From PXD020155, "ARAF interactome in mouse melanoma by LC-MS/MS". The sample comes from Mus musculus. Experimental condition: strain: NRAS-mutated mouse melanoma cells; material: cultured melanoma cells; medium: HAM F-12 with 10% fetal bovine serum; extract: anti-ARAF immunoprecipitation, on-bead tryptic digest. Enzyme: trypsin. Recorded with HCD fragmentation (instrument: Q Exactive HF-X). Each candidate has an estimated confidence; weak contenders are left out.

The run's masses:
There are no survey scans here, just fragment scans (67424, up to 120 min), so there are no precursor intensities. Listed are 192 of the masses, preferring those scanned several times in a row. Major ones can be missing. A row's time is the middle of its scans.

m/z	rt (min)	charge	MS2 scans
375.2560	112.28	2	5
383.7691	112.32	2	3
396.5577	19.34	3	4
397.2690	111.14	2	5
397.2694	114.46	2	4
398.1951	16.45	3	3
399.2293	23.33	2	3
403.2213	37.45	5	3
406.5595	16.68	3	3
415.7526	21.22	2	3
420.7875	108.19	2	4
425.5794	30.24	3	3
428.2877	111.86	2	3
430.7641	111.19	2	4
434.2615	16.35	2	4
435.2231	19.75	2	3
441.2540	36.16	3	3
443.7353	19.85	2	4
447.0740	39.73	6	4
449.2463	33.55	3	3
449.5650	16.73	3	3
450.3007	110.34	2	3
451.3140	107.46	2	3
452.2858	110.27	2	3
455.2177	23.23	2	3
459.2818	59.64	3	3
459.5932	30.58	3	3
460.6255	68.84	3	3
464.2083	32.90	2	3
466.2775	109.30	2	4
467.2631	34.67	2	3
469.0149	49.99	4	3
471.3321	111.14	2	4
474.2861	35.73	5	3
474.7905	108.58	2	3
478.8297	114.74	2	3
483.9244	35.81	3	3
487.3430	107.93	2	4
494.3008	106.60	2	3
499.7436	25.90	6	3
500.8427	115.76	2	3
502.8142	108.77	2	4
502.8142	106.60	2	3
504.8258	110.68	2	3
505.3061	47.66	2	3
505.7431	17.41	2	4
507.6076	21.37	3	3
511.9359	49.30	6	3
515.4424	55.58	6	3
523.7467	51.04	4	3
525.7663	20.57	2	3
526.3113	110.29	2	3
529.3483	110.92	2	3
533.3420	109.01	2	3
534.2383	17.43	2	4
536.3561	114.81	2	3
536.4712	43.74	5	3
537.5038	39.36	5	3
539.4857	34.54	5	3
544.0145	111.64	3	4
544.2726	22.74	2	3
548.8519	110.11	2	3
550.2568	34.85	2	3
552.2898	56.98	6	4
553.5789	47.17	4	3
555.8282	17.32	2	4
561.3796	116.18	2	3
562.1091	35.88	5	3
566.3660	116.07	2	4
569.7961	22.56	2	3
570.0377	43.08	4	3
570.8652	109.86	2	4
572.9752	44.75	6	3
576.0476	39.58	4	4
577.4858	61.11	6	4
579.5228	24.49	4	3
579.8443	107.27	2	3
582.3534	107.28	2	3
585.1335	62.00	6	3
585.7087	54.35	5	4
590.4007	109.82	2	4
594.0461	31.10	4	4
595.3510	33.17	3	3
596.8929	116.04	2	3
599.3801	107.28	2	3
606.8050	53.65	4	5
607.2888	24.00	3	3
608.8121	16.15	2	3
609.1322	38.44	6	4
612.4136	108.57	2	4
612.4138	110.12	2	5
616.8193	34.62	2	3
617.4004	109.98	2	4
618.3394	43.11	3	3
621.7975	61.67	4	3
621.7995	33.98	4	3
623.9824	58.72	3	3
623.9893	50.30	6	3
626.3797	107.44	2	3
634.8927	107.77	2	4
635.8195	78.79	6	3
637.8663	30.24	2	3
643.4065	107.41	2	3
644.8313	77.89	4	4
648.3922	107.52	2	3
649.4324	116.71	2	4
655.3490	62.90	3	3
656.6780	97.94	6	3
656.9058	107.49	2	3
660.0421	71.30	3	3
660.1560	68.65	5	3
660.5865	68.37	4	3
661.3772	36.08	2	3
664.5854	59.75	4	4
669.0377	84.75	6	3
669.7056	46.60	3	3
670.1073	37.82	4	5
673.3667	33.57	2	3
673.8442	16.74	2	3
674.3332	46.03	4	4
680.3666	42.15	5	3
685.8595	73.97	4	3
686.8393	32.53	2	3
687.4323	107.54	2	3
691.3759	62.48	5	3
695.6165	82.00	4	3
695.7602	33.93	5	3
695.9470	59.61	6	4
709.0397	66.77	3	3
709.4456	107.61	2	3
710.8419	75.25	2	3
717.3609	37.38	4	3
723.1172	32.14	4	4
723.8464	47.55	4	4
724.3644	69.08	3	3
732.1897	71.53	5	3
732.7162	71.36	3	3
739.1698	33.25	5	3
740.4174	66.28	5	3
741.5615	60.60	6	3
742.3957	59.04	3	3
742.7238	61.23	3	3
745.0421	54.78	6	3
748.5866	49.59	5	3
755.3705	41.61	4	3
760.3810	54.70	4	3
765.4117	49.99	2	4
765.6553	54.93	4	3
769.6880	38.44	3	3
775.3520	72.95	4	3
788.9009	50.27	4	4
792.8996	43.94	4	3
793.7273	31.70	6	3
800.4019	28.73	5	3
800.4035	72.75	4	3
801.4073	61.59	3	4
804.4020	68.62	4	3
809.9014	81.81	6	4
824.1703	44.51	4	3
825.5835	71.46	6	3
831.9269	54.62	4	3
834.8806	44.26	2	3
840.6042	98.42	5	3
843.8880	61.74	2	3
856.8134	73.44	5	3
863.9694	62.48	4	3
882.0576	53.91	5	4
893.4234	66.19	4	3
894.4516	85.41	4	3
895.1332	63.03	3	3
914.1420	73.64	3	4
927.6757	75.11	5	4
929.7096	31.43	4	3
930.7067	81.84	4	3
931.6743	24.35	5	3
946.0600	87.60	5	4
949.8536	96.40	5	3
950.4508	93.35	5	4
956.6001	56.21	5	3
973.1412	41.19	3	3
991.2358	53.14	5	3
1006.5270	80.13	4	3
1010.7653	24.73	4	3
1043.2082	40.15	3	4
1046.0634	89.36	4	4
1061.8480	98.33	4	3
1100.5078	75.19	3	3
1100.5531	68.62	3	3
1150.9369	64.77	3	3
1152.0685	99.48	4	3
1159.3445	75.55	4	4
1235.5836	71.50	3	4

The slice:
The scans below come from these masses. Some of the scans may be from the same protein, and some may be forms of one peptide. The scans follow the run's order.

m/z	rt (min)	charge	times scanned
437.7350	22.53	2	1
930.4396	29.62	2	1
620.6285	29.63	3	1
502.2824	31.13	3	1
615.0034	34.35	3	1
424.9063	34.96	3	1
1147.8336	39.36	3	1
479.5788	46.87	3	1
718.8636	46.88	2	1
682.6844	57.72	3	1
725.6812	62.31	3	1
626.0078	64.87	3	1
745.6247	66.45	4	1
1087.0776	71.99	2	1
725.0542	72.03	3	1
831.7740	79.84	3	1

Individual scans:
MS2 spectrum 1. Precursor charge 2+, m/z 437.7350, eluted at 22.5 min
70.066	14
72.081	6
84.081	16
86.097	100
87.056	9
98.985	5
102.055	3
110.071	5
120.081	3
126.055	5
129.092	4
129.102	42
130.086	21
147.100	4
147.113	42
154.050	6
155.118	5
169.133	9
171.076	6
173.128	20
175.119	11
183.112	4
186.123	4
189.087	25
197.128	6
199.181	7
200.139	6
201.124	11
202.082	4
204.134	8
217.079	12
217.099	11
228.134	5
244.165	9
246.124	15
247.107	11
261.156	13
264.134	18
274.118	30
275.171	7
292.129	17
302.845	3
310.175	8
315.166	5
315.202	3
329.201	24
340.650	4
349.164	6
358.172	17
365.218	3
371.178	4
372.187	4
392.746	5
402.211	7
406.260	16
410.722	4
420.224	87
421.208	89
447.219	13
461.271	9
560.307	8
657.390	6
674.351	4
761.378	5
Peak annotations: 147.113 y1 +K | 261.156 y2 +N | 447.219 y4 +GE | 560.307 y5 +L | 674.351 y6 +N | 761.378 y7 +S | 201.124 b2 +LS | 315.166 b3 +N | 129.102 y1-H2O | 130.086 y1-NH3 | 372.187 y3-H2O | 183.112 b2-H2O | 173.128 a2 | 84.081 K-NH3 immonium | 86.097 L/I immonium | 87.056 N immonium | 102.055 E immonium
What it could be:
1. LSNLGENK (0.99)

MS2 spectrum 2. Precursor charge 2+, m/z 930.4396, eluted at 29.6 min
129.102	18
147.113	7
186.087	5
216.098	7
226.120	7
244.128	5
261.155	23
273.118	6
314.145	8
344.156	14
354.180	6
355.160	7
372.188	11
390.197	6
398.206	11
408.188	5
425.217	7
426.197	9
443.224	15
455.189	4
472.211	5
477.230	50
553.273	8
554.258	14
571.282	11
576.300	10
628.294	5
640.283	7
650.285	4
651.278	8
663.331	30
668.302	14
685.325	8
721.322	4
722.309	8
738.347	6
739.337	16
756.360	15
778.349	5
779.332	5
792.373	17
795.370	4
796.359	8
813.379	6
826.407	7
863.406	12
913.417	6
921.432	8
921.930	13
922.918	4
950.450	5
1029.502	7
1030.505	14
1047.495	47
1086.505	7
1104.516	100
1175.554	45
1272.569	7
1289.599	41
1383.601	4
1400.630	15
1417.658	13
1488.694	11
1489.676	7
Peak annotations: 147.113 y1 +K | 261.155 y2 +N | 390.197 y3 +E | 477.230 y4 +S | 576.300 y5 +V | 663.331 y6 +S | 792.373 y7 +E | 863.406 y8 +A | 950.450 y9 +S | 1047.495 y10 +P | 1104.516 y11 +G | 1175.554 y12 +A | 1289.599 y13 +N | 1417.658 y14 +Q | 1488.694 y15 +A | 372.188 b4 | 443.224 b5 +A | 571.282 b6 +Q | 685.325 b7 +N | 756.360 b8 +A | 813.379 b9 +G | 244.128 y2-NH3 | 1086.505 y11-H2O | 1272.569 y13-NH3 | 1400.630 y14-NH3 | 354.180 b4-H2O | 355.160 b4-NH3 | 425.217 b5-H2O | 426.197 b5-NH3 | 553.273 b6-H2O | 554.258 b6-NH3 | 668.302 b7-NH3 | 738.347 b8-H2O | 739.337 b8-NH3 | 795.370 b9-H2O | 796.359 b9-NH3 | 129.102 a2 | 921.432 prec-H2O^2 | 921.930 prec-NH3^2 | 186.087 internal NA | 216.098 internal TN | 226.120 internal AGP | 273.118 internal GTN | 314.145 internal NAQ | 344.156 internal GTNA
What it could be:
1. VGTNAQNAGPSAESVSENK (0.99)

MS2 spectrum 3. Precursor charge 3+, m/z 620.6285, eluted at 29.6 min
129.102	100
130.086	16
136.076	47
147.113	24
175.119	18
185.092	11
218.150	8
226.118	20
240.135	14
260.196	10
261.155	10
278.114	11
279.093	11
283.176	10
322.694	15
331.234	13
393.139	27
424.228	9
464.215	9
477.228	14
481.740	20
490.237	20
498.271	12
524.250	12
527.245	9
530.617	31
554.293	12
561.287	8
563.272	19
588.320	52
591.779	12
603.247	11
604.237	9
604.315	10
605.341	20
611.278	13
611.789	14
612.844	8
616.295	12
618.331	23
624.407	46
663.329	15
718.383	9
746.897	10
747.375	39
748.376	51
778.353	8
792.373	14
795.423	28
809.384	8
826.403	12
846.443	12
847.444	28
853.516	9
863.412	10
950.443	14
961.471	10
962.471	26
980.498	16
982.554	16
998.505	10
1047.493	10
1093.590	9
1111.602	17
Same neutral mass as scan 2, at another charge and at about the same time. Shared peaks include scan 2's y1, y2, y4, y6, y7, y8, y9 and y10.
Peak annotations: 147.113 y1 +K | 261.155 y2 +N | 477.228 y4 +SE | 663.329 y6 +SV | 792.373 y7 +E | 863.412 y8 +A | 950.443 y9 +S | 1047.493 y10 +P | 524.250 y10^2 | 130.086 y1-NH3 | 240.135 b3-H2O | 129.102 a2 | 226.118 internal AGP
What it could be:
1. VGTNAQNAGPSAESVSENK (0.90)
Probable second peptide in the scan: KEETQPPVALK [z=2] - 260.196 y2 | 331.234 y3 | 616.295 b5 | 624.407 y6 | 853.516 y8 | 980.498 b9 | 982.554 y9 | 1093.590 b10 | 1111.602 y10

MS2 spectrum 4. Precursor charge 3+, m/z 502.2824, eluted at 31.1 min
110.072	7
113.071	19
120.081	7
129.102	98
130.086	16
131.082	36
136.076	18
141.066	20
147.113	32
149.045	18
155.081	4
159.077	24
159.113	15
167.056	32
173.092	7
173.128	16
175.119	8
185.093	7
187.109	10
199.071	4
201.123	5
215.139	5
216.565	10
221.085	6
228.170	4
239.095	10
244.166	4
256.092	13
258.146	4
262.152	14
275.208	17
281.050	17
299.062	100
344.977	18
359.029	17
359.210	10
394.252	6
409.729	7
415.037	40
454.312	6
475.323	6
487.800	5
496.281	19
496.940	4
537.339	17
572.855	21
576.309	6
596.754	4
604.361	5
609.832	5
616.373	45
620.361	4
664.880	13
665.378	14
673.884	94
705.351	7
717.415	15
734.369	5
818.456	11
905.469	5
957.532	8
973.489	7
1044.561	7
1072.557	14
Peak annotations: 147.113 y1 +K | 275.208 y2 +K | 475.323 y4 +TV | 604.361 y5 +E | 487.800 y8^2 +RTL | 537.339 y9^2 +V | 572.855 y10^2 +A | 616.373 y11^2 +S | 673.884 y12^2 +D | 159.077 b2 +GT | 129.102 y1-H2O | 130.086 y1-NH3 | 664.880 y12-H2O^2 | 665.378 y12-NH3^2 | 141.066 b2-H2O | 256.092 b3-H2O | 131.082 a2 | 496.281 prec-H2O^3 | 258.146 internal SAV
What it could be:
1. GTDSAVRTLETVKK (0.99)

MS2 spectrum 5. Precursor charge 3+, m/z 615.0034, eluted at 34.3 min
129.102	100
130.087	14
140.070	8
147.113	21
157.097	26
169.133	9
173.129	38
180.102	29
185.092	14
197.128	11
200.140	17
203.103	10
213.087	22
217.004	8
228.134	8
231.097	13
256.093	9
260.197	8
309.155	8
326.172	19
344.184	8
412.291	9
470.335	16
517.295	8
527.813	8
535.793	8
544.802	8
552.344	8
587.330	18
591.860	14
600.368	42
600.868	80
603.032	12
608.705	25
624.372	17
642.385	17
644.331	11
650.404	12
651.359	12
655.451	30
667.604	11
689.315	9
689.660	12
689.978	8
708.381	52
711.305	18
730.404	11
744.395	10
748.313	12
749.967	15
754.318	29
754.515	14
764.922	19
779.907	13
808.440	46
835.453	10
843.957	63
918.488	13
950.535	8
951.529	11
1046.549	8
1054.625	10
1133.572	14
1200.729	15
Peak annotations: 147.113 y1 +K | 587.330 y10^2 | 651.359 y11^2 +Q | 708.381 y12^2 +N | 764.922 y13^2 +L | 808.440 y14^2 +S | 843.957 y15^2 +A | 157.097 b2 +GV | 228.134 b3 +A | 130.087 y1-NH3 | 129.102 a2 | 200.140 a3
What it could be:
1. GVASLNQSALSRPMQRK (0.90)
Probable second peptide in the scan: ETLAKVPPNHVGKPLLK [z=3] - 231.097 b2 | 260.197 y2 | 344.184 b3 | 470.335 y4 | 642.385 b6 | 655.451 y6 | 754.515 y7 | 950.535 b9

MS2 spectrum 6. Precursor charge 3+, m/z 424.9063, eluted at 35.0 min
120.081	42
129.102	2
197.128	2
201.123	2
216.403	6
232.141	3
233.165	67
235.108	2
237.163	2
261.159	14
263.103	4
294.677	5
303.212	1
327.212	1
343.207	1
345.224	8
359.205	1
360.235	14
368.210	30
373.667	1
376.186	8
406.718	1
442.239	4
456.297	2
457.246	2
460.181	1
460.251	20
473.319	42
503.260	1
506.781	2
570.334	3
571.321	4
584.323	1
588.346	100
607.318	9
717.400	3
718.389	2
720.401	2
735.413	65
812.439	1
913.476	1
Peak annotations: 303.212 y2 +RK | 584.323 y5 +SGH | 812.439 y7 +DL | 406.718 y7^2 | 913.476 y8 +T | 457.246 y8^2 | 506.781 y9^2 +V | 261.159 b2 +FI | 360.235 b3 +V | 129.102 y1-H2O | 233.165 a2 | 120.081 F immonium
What it could be:
1. FIVTDLSGHRK (0.99)

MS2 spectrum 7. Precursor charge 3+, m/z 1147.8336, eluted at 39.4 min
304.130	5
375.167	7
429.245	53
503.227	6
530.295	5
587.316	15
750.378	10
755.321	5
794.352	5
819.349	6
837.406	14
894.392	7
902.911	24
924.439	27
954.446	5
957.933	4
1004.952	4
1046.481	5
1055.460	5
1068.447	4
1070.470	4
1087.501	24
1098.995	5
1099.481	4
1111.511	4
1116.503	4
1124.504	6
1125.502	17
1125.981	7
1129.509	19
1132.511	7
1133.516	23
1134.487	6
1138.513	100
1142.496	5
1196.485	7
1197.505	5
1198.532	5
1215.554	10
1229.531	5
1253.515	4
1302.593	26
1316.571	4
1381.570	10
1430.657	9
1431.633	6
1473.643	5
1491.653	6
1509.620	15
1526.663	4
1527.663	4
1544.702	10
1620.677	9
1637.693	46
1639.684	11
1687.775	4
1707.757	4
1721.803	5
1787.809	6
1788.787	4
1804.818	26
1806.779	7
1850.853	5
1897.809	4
Peak annotations: 429.245 y4 | 530.295 y5 +T | 587.316 y6 +G | 750.378 y7 +Y | 837.406 y8 +S | 924.439 y9 +S | 1087.501 y10 +Y | 1215.554 y11 +Q | 1302.593 y12 +S | 1430.657 y13 +Q | 1544.702 y14 +N | 1707.757 y15 +Y | 1804.818 y16 +P | 902.911 y16^2 | 1473.643 y26^2 | 1068.447 b10 | 1196.485 b11 +Q | 1253.515 b12 +G | 1381.570 b13 +Q | 1509.620 b14 +Q | 755.321 b14^2 | 1637.693 b15 +Q | 819.349 b15^2 | 1897.809 b17 +PY | 1070.470 b19^2 +NQ | 1198.532 y11-NH3 | 1526.663 y14-H2O | 1527.663 y14-NH3 | 1787.809 y16-NH3 | 894.392 y16-NH3^2 | 957.933 y17-H2O^2 | 304.130 b3-H2O | 1620.677 b15-NH3 | 1639.684 b30-NH3^2 | 375.167 internal PYN | 503.227 internal QPYN
What it could be:
1. ASYSSGYQSHQGQQQPYNQSQYSSYGTPQGK (0.99)

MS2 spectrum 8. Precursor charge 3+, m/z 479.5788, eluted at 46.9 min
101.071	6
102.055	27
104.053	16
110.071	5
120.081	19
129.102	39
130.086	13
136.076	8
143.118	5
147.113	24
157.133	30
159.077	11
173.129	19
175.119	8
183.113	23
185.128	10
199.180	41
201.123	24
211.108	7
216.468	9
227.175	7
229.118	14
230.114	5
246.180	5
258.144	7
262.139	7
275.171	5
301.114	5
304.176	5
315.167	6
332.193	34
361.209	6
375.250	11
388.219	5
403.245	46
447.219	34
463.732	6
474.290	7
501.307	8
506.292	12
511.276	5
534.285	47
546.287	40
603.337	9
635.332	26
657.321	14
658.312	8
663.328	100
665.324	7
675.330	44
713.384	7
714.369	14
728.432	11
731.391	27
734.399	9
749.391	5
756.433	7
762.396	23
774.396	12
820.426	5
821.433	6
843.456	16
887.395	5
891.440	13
Peak annotations: 147.113 y1 +K | 275.171 y2 +Q | 332.193 y3 +G | 447.219 y4 +D | 546.287 y5 +V | 675.330 y6 +E | 774.396 y7 +V | 304.176 b2 +RF | 403.245 b3 +V | 534.285 b4 +M | 663.328 b5 +E | 762.396 b6 +V | 891.440 b7 +E | 129.102 y1-H2O | 130.086 y1-NH3 | 258.144 y2-NH3 | 315.167 y3-NH3 | 657.321 y6-H2O | 375.250 a3 | 506.292 a4 | 635.332 a5 | 734.399 a6 | 201.123 internal EV-CO | 211.108 internal EV-H2O | 229.118 internal EV | 301.114 internal DGQ | 101.071 Q immonium | 102.055 E immonium | 104.053 M immonium | 120.081 F immonium
What it could be:
1. RFVMEVEVDGQK (0.99)

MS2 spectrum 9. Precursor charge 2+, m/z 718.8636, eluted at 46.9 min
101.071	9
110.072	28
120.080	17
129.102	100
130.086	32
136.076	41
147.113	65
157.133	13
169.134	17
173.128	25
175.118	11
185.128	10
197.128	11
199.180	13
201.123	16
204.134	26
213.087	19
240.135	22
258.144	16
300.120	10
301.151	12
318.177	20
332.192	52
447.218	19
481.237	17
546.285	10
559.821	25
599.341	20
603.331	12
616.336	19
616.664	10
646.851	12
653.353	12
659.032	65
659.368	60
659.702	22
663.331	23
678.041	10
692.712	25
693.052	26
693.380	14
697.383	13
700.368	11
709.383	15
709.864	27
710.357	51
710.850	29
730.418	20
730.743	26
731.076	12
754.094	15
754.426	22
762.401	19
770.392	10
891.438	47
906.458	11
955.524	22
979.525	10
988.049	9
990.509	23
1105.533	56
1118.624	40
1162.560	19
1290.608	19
The same neutral mass as scan 8, at another charge and at about the same time. The peaks in common include that scan's b5, b6, b7, y1, y3, y4 and y5.
Peak annotations: 147.113 y1 +K | 332.192 y3 +GQ | 447.218 y4 +D | 546.285 y5 +V | 663.331 b5 | 762.401 b6 +V | 891.438 b7 +E | 990.509 b8 +V | 1105.533 b9 +D | 1162.560 b10 +G | 1290.608 b11 +Q | 129.102 y1-H2O | 130.086 y1-NH3 | 258.144 y2-NH3 | 709.864 prec-H2O^2 | 710.357 prec-NH3^2 | 101.071 Q immonium | 120.080 F immonium
What it could be:
1. RFVMEVEVDGQK (0.99)

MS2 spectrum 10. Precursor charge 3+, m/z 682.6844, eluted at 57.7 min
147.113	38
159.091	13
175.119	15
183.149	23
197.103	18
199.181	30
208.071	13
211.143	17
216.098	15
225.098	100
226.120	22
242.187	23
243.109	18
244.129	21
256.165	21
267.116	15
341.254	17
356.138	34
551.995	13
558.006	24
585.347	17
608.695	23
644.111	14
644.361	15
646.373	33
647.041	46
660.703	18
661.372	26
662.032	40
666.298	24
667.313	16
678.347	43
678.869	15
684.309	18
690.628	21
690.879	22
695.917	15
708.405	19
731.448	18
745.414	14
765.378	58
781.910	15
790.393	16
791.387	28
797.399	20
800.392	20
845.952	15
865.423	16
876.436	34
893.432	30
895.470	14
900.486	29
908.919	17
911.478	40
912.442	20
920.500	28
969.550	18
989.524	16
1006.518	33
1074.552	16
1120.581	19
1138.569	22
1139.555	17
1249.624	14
Peak annotations: 147.113 y1 +K | 678.347 y6 | 765.378 y7 +S | 893.432 y8 +Q | 1006.518 y9 +L | 1249.624 y11 +DK | 845.952 y15^2 | 911.478 y16^2 +M | 225.098 b2 +SH | 356.138 b3 +M | 684.309 b6 +QSI | 797.399 b7 +I | 666.298 b6-H2O | 197.103 a2
What it could be:
1. SHMQSIIDKLQSPESFAK (0.99)

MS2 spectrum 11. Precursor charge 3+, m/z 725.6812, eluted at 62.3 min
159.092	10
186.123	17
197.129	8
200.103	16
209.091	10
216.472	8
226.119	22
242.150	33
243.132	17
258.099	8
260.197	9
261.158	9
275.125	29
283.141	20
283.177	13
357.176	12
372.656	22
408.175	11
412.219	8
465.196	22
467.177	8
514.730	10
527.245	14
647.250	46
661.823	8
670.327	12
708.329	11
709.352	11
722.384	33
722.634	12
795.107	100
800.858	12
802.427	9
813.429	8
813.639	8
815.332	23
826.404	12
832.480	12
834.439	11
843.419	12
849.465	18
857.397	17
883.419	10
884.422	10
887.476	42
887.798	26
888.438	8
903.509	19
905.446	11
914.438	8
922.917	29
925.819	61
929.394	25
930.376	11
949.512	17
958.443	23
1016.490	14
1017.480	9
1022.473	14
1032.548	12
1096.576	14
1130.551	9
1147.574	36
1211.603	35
Peak annotations: 832.480 y7 | 903.509 y8 +A | 1032.548 y9 +E | 1147.574 y10 +D | 275.125 b2 +HH | 647.250 b5 +ENE | 372.656 b6^2 +P | 815.332 b7 +A | 408.175 b7^2 | 929.394 b8 +N | 465.196 b8^2 | 514.730 b9^2 +V | 800.858 b14^2 | 857.397 b15^2 +L | 922.917 b16^2 +M | 958.443 b17^2 +A | 1022.473 b18^2 +Q | 242.150 y2-H2O | 243.132 y2-NH3 | 1130.551 y10-NH3 | 283.141 internal PAN
What it could be:
1. HHENEPANVDEATRLMAQL (0.99)

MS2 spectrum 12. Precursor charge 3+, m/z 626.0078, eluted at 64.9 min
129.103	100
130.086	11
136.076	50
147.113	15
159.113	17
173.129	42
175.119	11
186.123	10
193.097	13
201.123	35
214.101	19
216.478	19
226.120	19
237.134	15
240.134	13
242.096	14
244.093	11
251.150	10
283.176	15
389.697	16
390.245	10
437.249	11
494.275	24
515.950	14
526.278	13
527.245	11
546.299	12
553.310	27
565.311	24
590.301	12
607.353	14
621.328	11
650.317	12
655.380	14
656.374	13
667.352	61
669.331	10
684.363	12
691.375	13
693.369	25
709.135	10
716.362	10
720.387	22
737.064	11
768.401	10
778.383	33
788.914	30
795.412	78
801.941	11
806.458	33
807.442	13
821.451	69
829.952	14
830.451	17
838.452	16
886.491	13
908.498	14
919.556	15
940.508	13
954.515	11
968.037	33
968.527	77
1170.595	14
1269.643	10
Peak annotations: 147.113 y1 +K | 390.245 y3 +SR | 553.310 y4 +Y | 667.352 y5 +N | 795.412 y6 +Q | 908.498 y7 +I | 1170.595 y9 +DF | 1269.643 y10 +V | 720.387 y12^2 +GL | 788.914 y13^2 +H | 526.278 y13^3 | 838.452 y14^2 +V | 201.123 b2 +TV | 437.249 b4 +VH | 494.275 b5 +G | 607.353 b6 +L | 821.451 b8 +VD | 968.527 b9 +F | 129.103 y1-H2O | 130.086 y1-NH3 | 650.317 y5-NH3 | 778.383 y6-NH3 | 389.697 y6-NH3^2 | 173.129 a2 | 237.134 internal VH | 136.076 Y immonium
What it could be:
1. TVVHGLVDFIQNYSRK (0.99)

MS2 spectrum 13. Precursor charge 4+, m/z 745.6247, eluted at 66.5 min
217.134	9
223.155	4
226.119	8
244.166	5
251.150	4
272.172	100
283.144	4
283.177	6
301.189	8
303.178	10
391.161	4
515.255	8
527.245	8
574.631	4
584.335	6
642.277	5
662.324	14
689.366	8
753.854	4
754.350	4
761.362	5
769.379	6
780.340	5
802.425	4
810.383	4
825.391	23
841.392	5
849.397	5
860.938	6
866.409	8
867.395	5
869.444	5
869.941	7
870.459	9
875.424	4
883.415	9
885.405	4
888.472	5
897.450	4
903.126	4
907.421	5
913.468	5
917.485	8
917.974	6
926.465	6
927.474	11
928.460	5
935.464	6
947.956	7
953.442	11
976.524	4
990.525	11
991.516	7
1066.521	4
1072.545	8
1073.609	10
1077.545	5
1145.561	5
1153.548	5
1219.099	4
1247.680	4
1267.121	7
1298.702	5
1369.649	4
Peak annotations: 272.172 y2 +PR | 515.255 y4 +QD | 662.324 y5 +F | 825.391 y6 +Y | 953.442 y7 +Q | 1066.521 y8 +I | 1153.548 y9 +S | 1369.649 y11 +SE | 753.854 y12^2 +H | 866.409 y14^2 +PQ | 947.956 y15^2 +Y | 1247.680 b11 | 913.468 b16^2 | 1077.545 b19^2 +SIQ | 903.126 b23^3 | 935.464 b24^3 +P | 226.119 internal PQ | 391.161 internal FQD | 754.350 y12^2 iso1
What it could be:
1. SSPFLTRVPVYPQHSESIQYFQDPR at M+1 (0.99)

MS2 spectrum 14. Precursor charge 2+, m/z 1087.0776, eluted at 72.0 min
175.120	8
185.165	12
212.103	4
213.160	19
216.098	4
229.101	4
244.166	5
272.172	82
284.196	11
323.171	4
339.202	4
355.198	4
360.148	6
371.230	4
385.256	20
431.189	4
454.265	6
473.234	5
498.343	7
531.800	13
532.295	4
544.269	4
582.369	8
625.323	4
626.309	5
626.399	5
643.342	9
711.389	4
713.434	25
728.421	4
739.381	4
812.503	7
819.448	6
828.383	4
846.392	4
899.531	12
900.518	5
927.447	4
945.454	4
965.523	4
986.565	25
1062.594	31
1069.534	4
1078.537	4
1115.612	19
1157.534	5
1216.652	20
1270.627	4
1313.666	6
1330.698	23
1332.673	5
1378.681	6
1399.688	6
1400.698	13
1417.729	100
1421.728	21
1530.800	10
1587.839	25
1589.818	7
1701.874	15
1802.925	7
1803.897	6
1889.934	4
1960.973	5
Peak annotations: 175.120 y1 +R | 272.172 y2 +P | 385.256 y3 +I | 498.343 y4 +L | 626.399 y5 +Q | 713.434 y6 +S | 812.503 y7 +V | 899.531 y8 +S | 986.565 y9 +S | 1115.612 y10 +E | 1216.652 y11 +T | 1330.698 y12 +N | 1417.729 y13 +S | 1530.800 y14 +I | 1587.839 y15 +G | 1701.874 y16 +N | 1802.925 y17 +T | 1889.934 y18 +S | 1960.973 y19 +A | 213.160 b2 +IV | 284.196 b3 +A | 371.230 b4 +S | 643.342 b7 +TNG | 1313.666 y12-NH3 | 1400.698 y13-NH3 | 454.265 b5-H2O | 625.323 b7-H2O | 626.309 b7-NH3 | 185.165 a2 | 216.098 internal TN
What it could be:
1. IVASTNGISNTESSVSQLIPR (0.99)

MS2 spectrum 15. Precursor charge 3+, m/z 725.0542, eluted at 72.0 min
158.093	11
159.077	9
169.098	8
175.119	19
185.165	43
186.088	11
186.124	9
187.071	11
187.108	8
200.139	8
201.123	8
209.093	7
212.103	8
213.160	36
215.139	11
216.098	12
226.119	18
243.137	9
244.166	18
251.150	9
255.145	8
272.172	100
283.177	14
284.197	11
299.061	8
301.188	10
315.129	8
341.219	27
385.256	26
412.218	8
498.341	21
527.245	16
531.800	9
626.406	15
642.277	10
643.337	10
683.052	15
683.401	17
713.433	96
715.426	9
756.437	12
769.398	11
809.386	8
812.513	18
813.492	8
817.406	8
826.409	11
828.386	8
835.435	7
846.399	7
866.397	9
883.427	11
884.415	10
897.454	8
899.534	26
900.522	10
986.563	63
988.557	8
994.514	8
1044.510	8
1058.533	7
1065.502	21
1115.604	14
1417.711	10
Same neutral mass as scan 14, in a different charge state and at about the same time. Recurring here: that scan's y3, y4, y5, y6, y8, y9, y10 and y13.
Peak annotations: 175.119 y1 +R | 272.172 y2 +P | 385.256 y3 +I | 498.341 y4 +L | 626.406 y5 +Q | 713.433 y6 +S | 899.534 y8 +SV | 986.563 y9 +S | 1115.604 y10 +E | 1417.711 y13 +SNT | 213.160 b2 +IV | 284.197 b3 +A | 643.337 b7 | 756.437 b8 +I | 158.093 y1-NH3 | 255.145 y2-NH3 | 185.165 a2 | 159.077 internal AS | 169.098 internal SV-H2O | 187.108 internal SV | 201.123 internal IS | 216.098 internal TN
What it could be:
1. IVASTNGISNTESSVSQLIPR (0.99)

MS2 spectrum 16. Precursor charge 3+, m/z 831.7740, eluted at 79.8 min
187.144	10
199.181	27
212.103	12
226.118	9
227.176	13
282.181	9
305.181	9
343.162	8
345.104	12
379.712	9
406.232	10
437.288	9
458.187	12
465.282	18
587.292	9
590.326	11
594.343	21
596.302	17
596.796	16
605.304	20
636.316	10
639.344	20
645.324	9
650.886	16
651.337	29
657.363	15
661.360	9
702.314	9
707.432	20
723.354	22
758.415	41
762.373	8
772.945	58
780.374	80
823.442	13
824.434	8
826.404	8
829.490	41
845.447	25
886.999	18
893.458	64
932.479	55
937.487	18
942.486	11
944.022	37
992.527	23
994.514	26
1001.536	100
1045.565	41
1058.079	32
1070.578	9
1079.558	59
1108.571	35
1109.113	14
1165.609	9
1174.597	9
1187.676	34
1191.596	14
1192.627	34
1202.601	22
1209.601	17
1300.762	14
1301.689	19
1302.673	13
Peak annotations: 305.181 y3 +TGK | 406.232 y4 +T | 636.316 y6 +TE | 723.354 y7 +S | 780.374 y8 +G | 893.458 y9 +I | 992.527 y10 +V | 1079.558 y11 +S | 1192.627 y12 +I | 657.363 b7 | 758.415 b8 +T | 1202.601 b13 | 762.373 y8-H2O | 639.344 b7-H2O | 942.486 b10-H2O
What it could be:
1. VGVNSTVTTTAGNVISVIGSTETTGK (0.90)

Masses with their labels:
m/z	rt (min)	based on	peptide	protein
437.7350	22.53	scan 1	LSNLGENK	Rc3h2
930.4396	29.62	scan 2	VGTNAQNAGPSAESVSENK	Rc3h2
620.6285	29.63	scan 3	VGTNAQNAGPSAESVSENK	Rc3h2
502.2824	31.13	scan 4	GTDSAVRTLETVKK	Rc3h2
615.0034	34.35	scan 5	GVASLNQSALSRPMQRK	Rc3h2
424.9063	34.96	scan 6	FIVTDLSGHRK	Rc3h2
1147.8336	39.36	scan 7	ASYSSGYQSHQGQQQPYNQSQYSSYGTPQGK	Ilf3
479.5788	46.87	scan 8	RFVMEVEVDGQK	Ilf3 (or a close relative)
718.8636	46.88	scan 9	RFVMEVEVDGQK	Ilf3 (or a close relative)
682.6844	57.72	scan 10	SHMQSIIDKLQSPESFAK	Rc3h2
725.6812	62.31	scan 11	HHENEPANVDEATRLMAQL	Rbis
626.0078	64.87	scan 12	TVVHGLVDFIQNYSRK	Rc3h2
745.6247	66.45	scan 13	SSPFLTRVPVYPQHSESIQYFQDPR at M+1	Rc3h2
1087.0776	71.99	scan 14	IVASTNGISNTESSVSQLIPR	Rc3h2
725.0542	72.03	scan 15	IVASTNGISNTESSVSQLIPR	Rc3h2
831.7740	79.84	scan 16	VGVNSTVTTTAGNVISVIGSTETTGK	Rc3h2

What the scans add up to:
- Scans 1, 2, 3, 4, 5, 6, 10, 12, 13, 14, 15 and 16: 10 peptides of Roquin-2 (Rc3h2, P0C090). These scans cover residues 86-93, 117-133, 312-329, 383-398, 463-523, 527-545, 578-602 and 968-978 of its 1187 residues.
- Scans 7, 8 and 9: 2 peptides of Interleukin enhancer-binding factor 3 (Ilf3, Q9Z1X4). These scans cover residues 554-565 and 744-774 of its 898 residues. 1 of the peptides could also come from a close relative.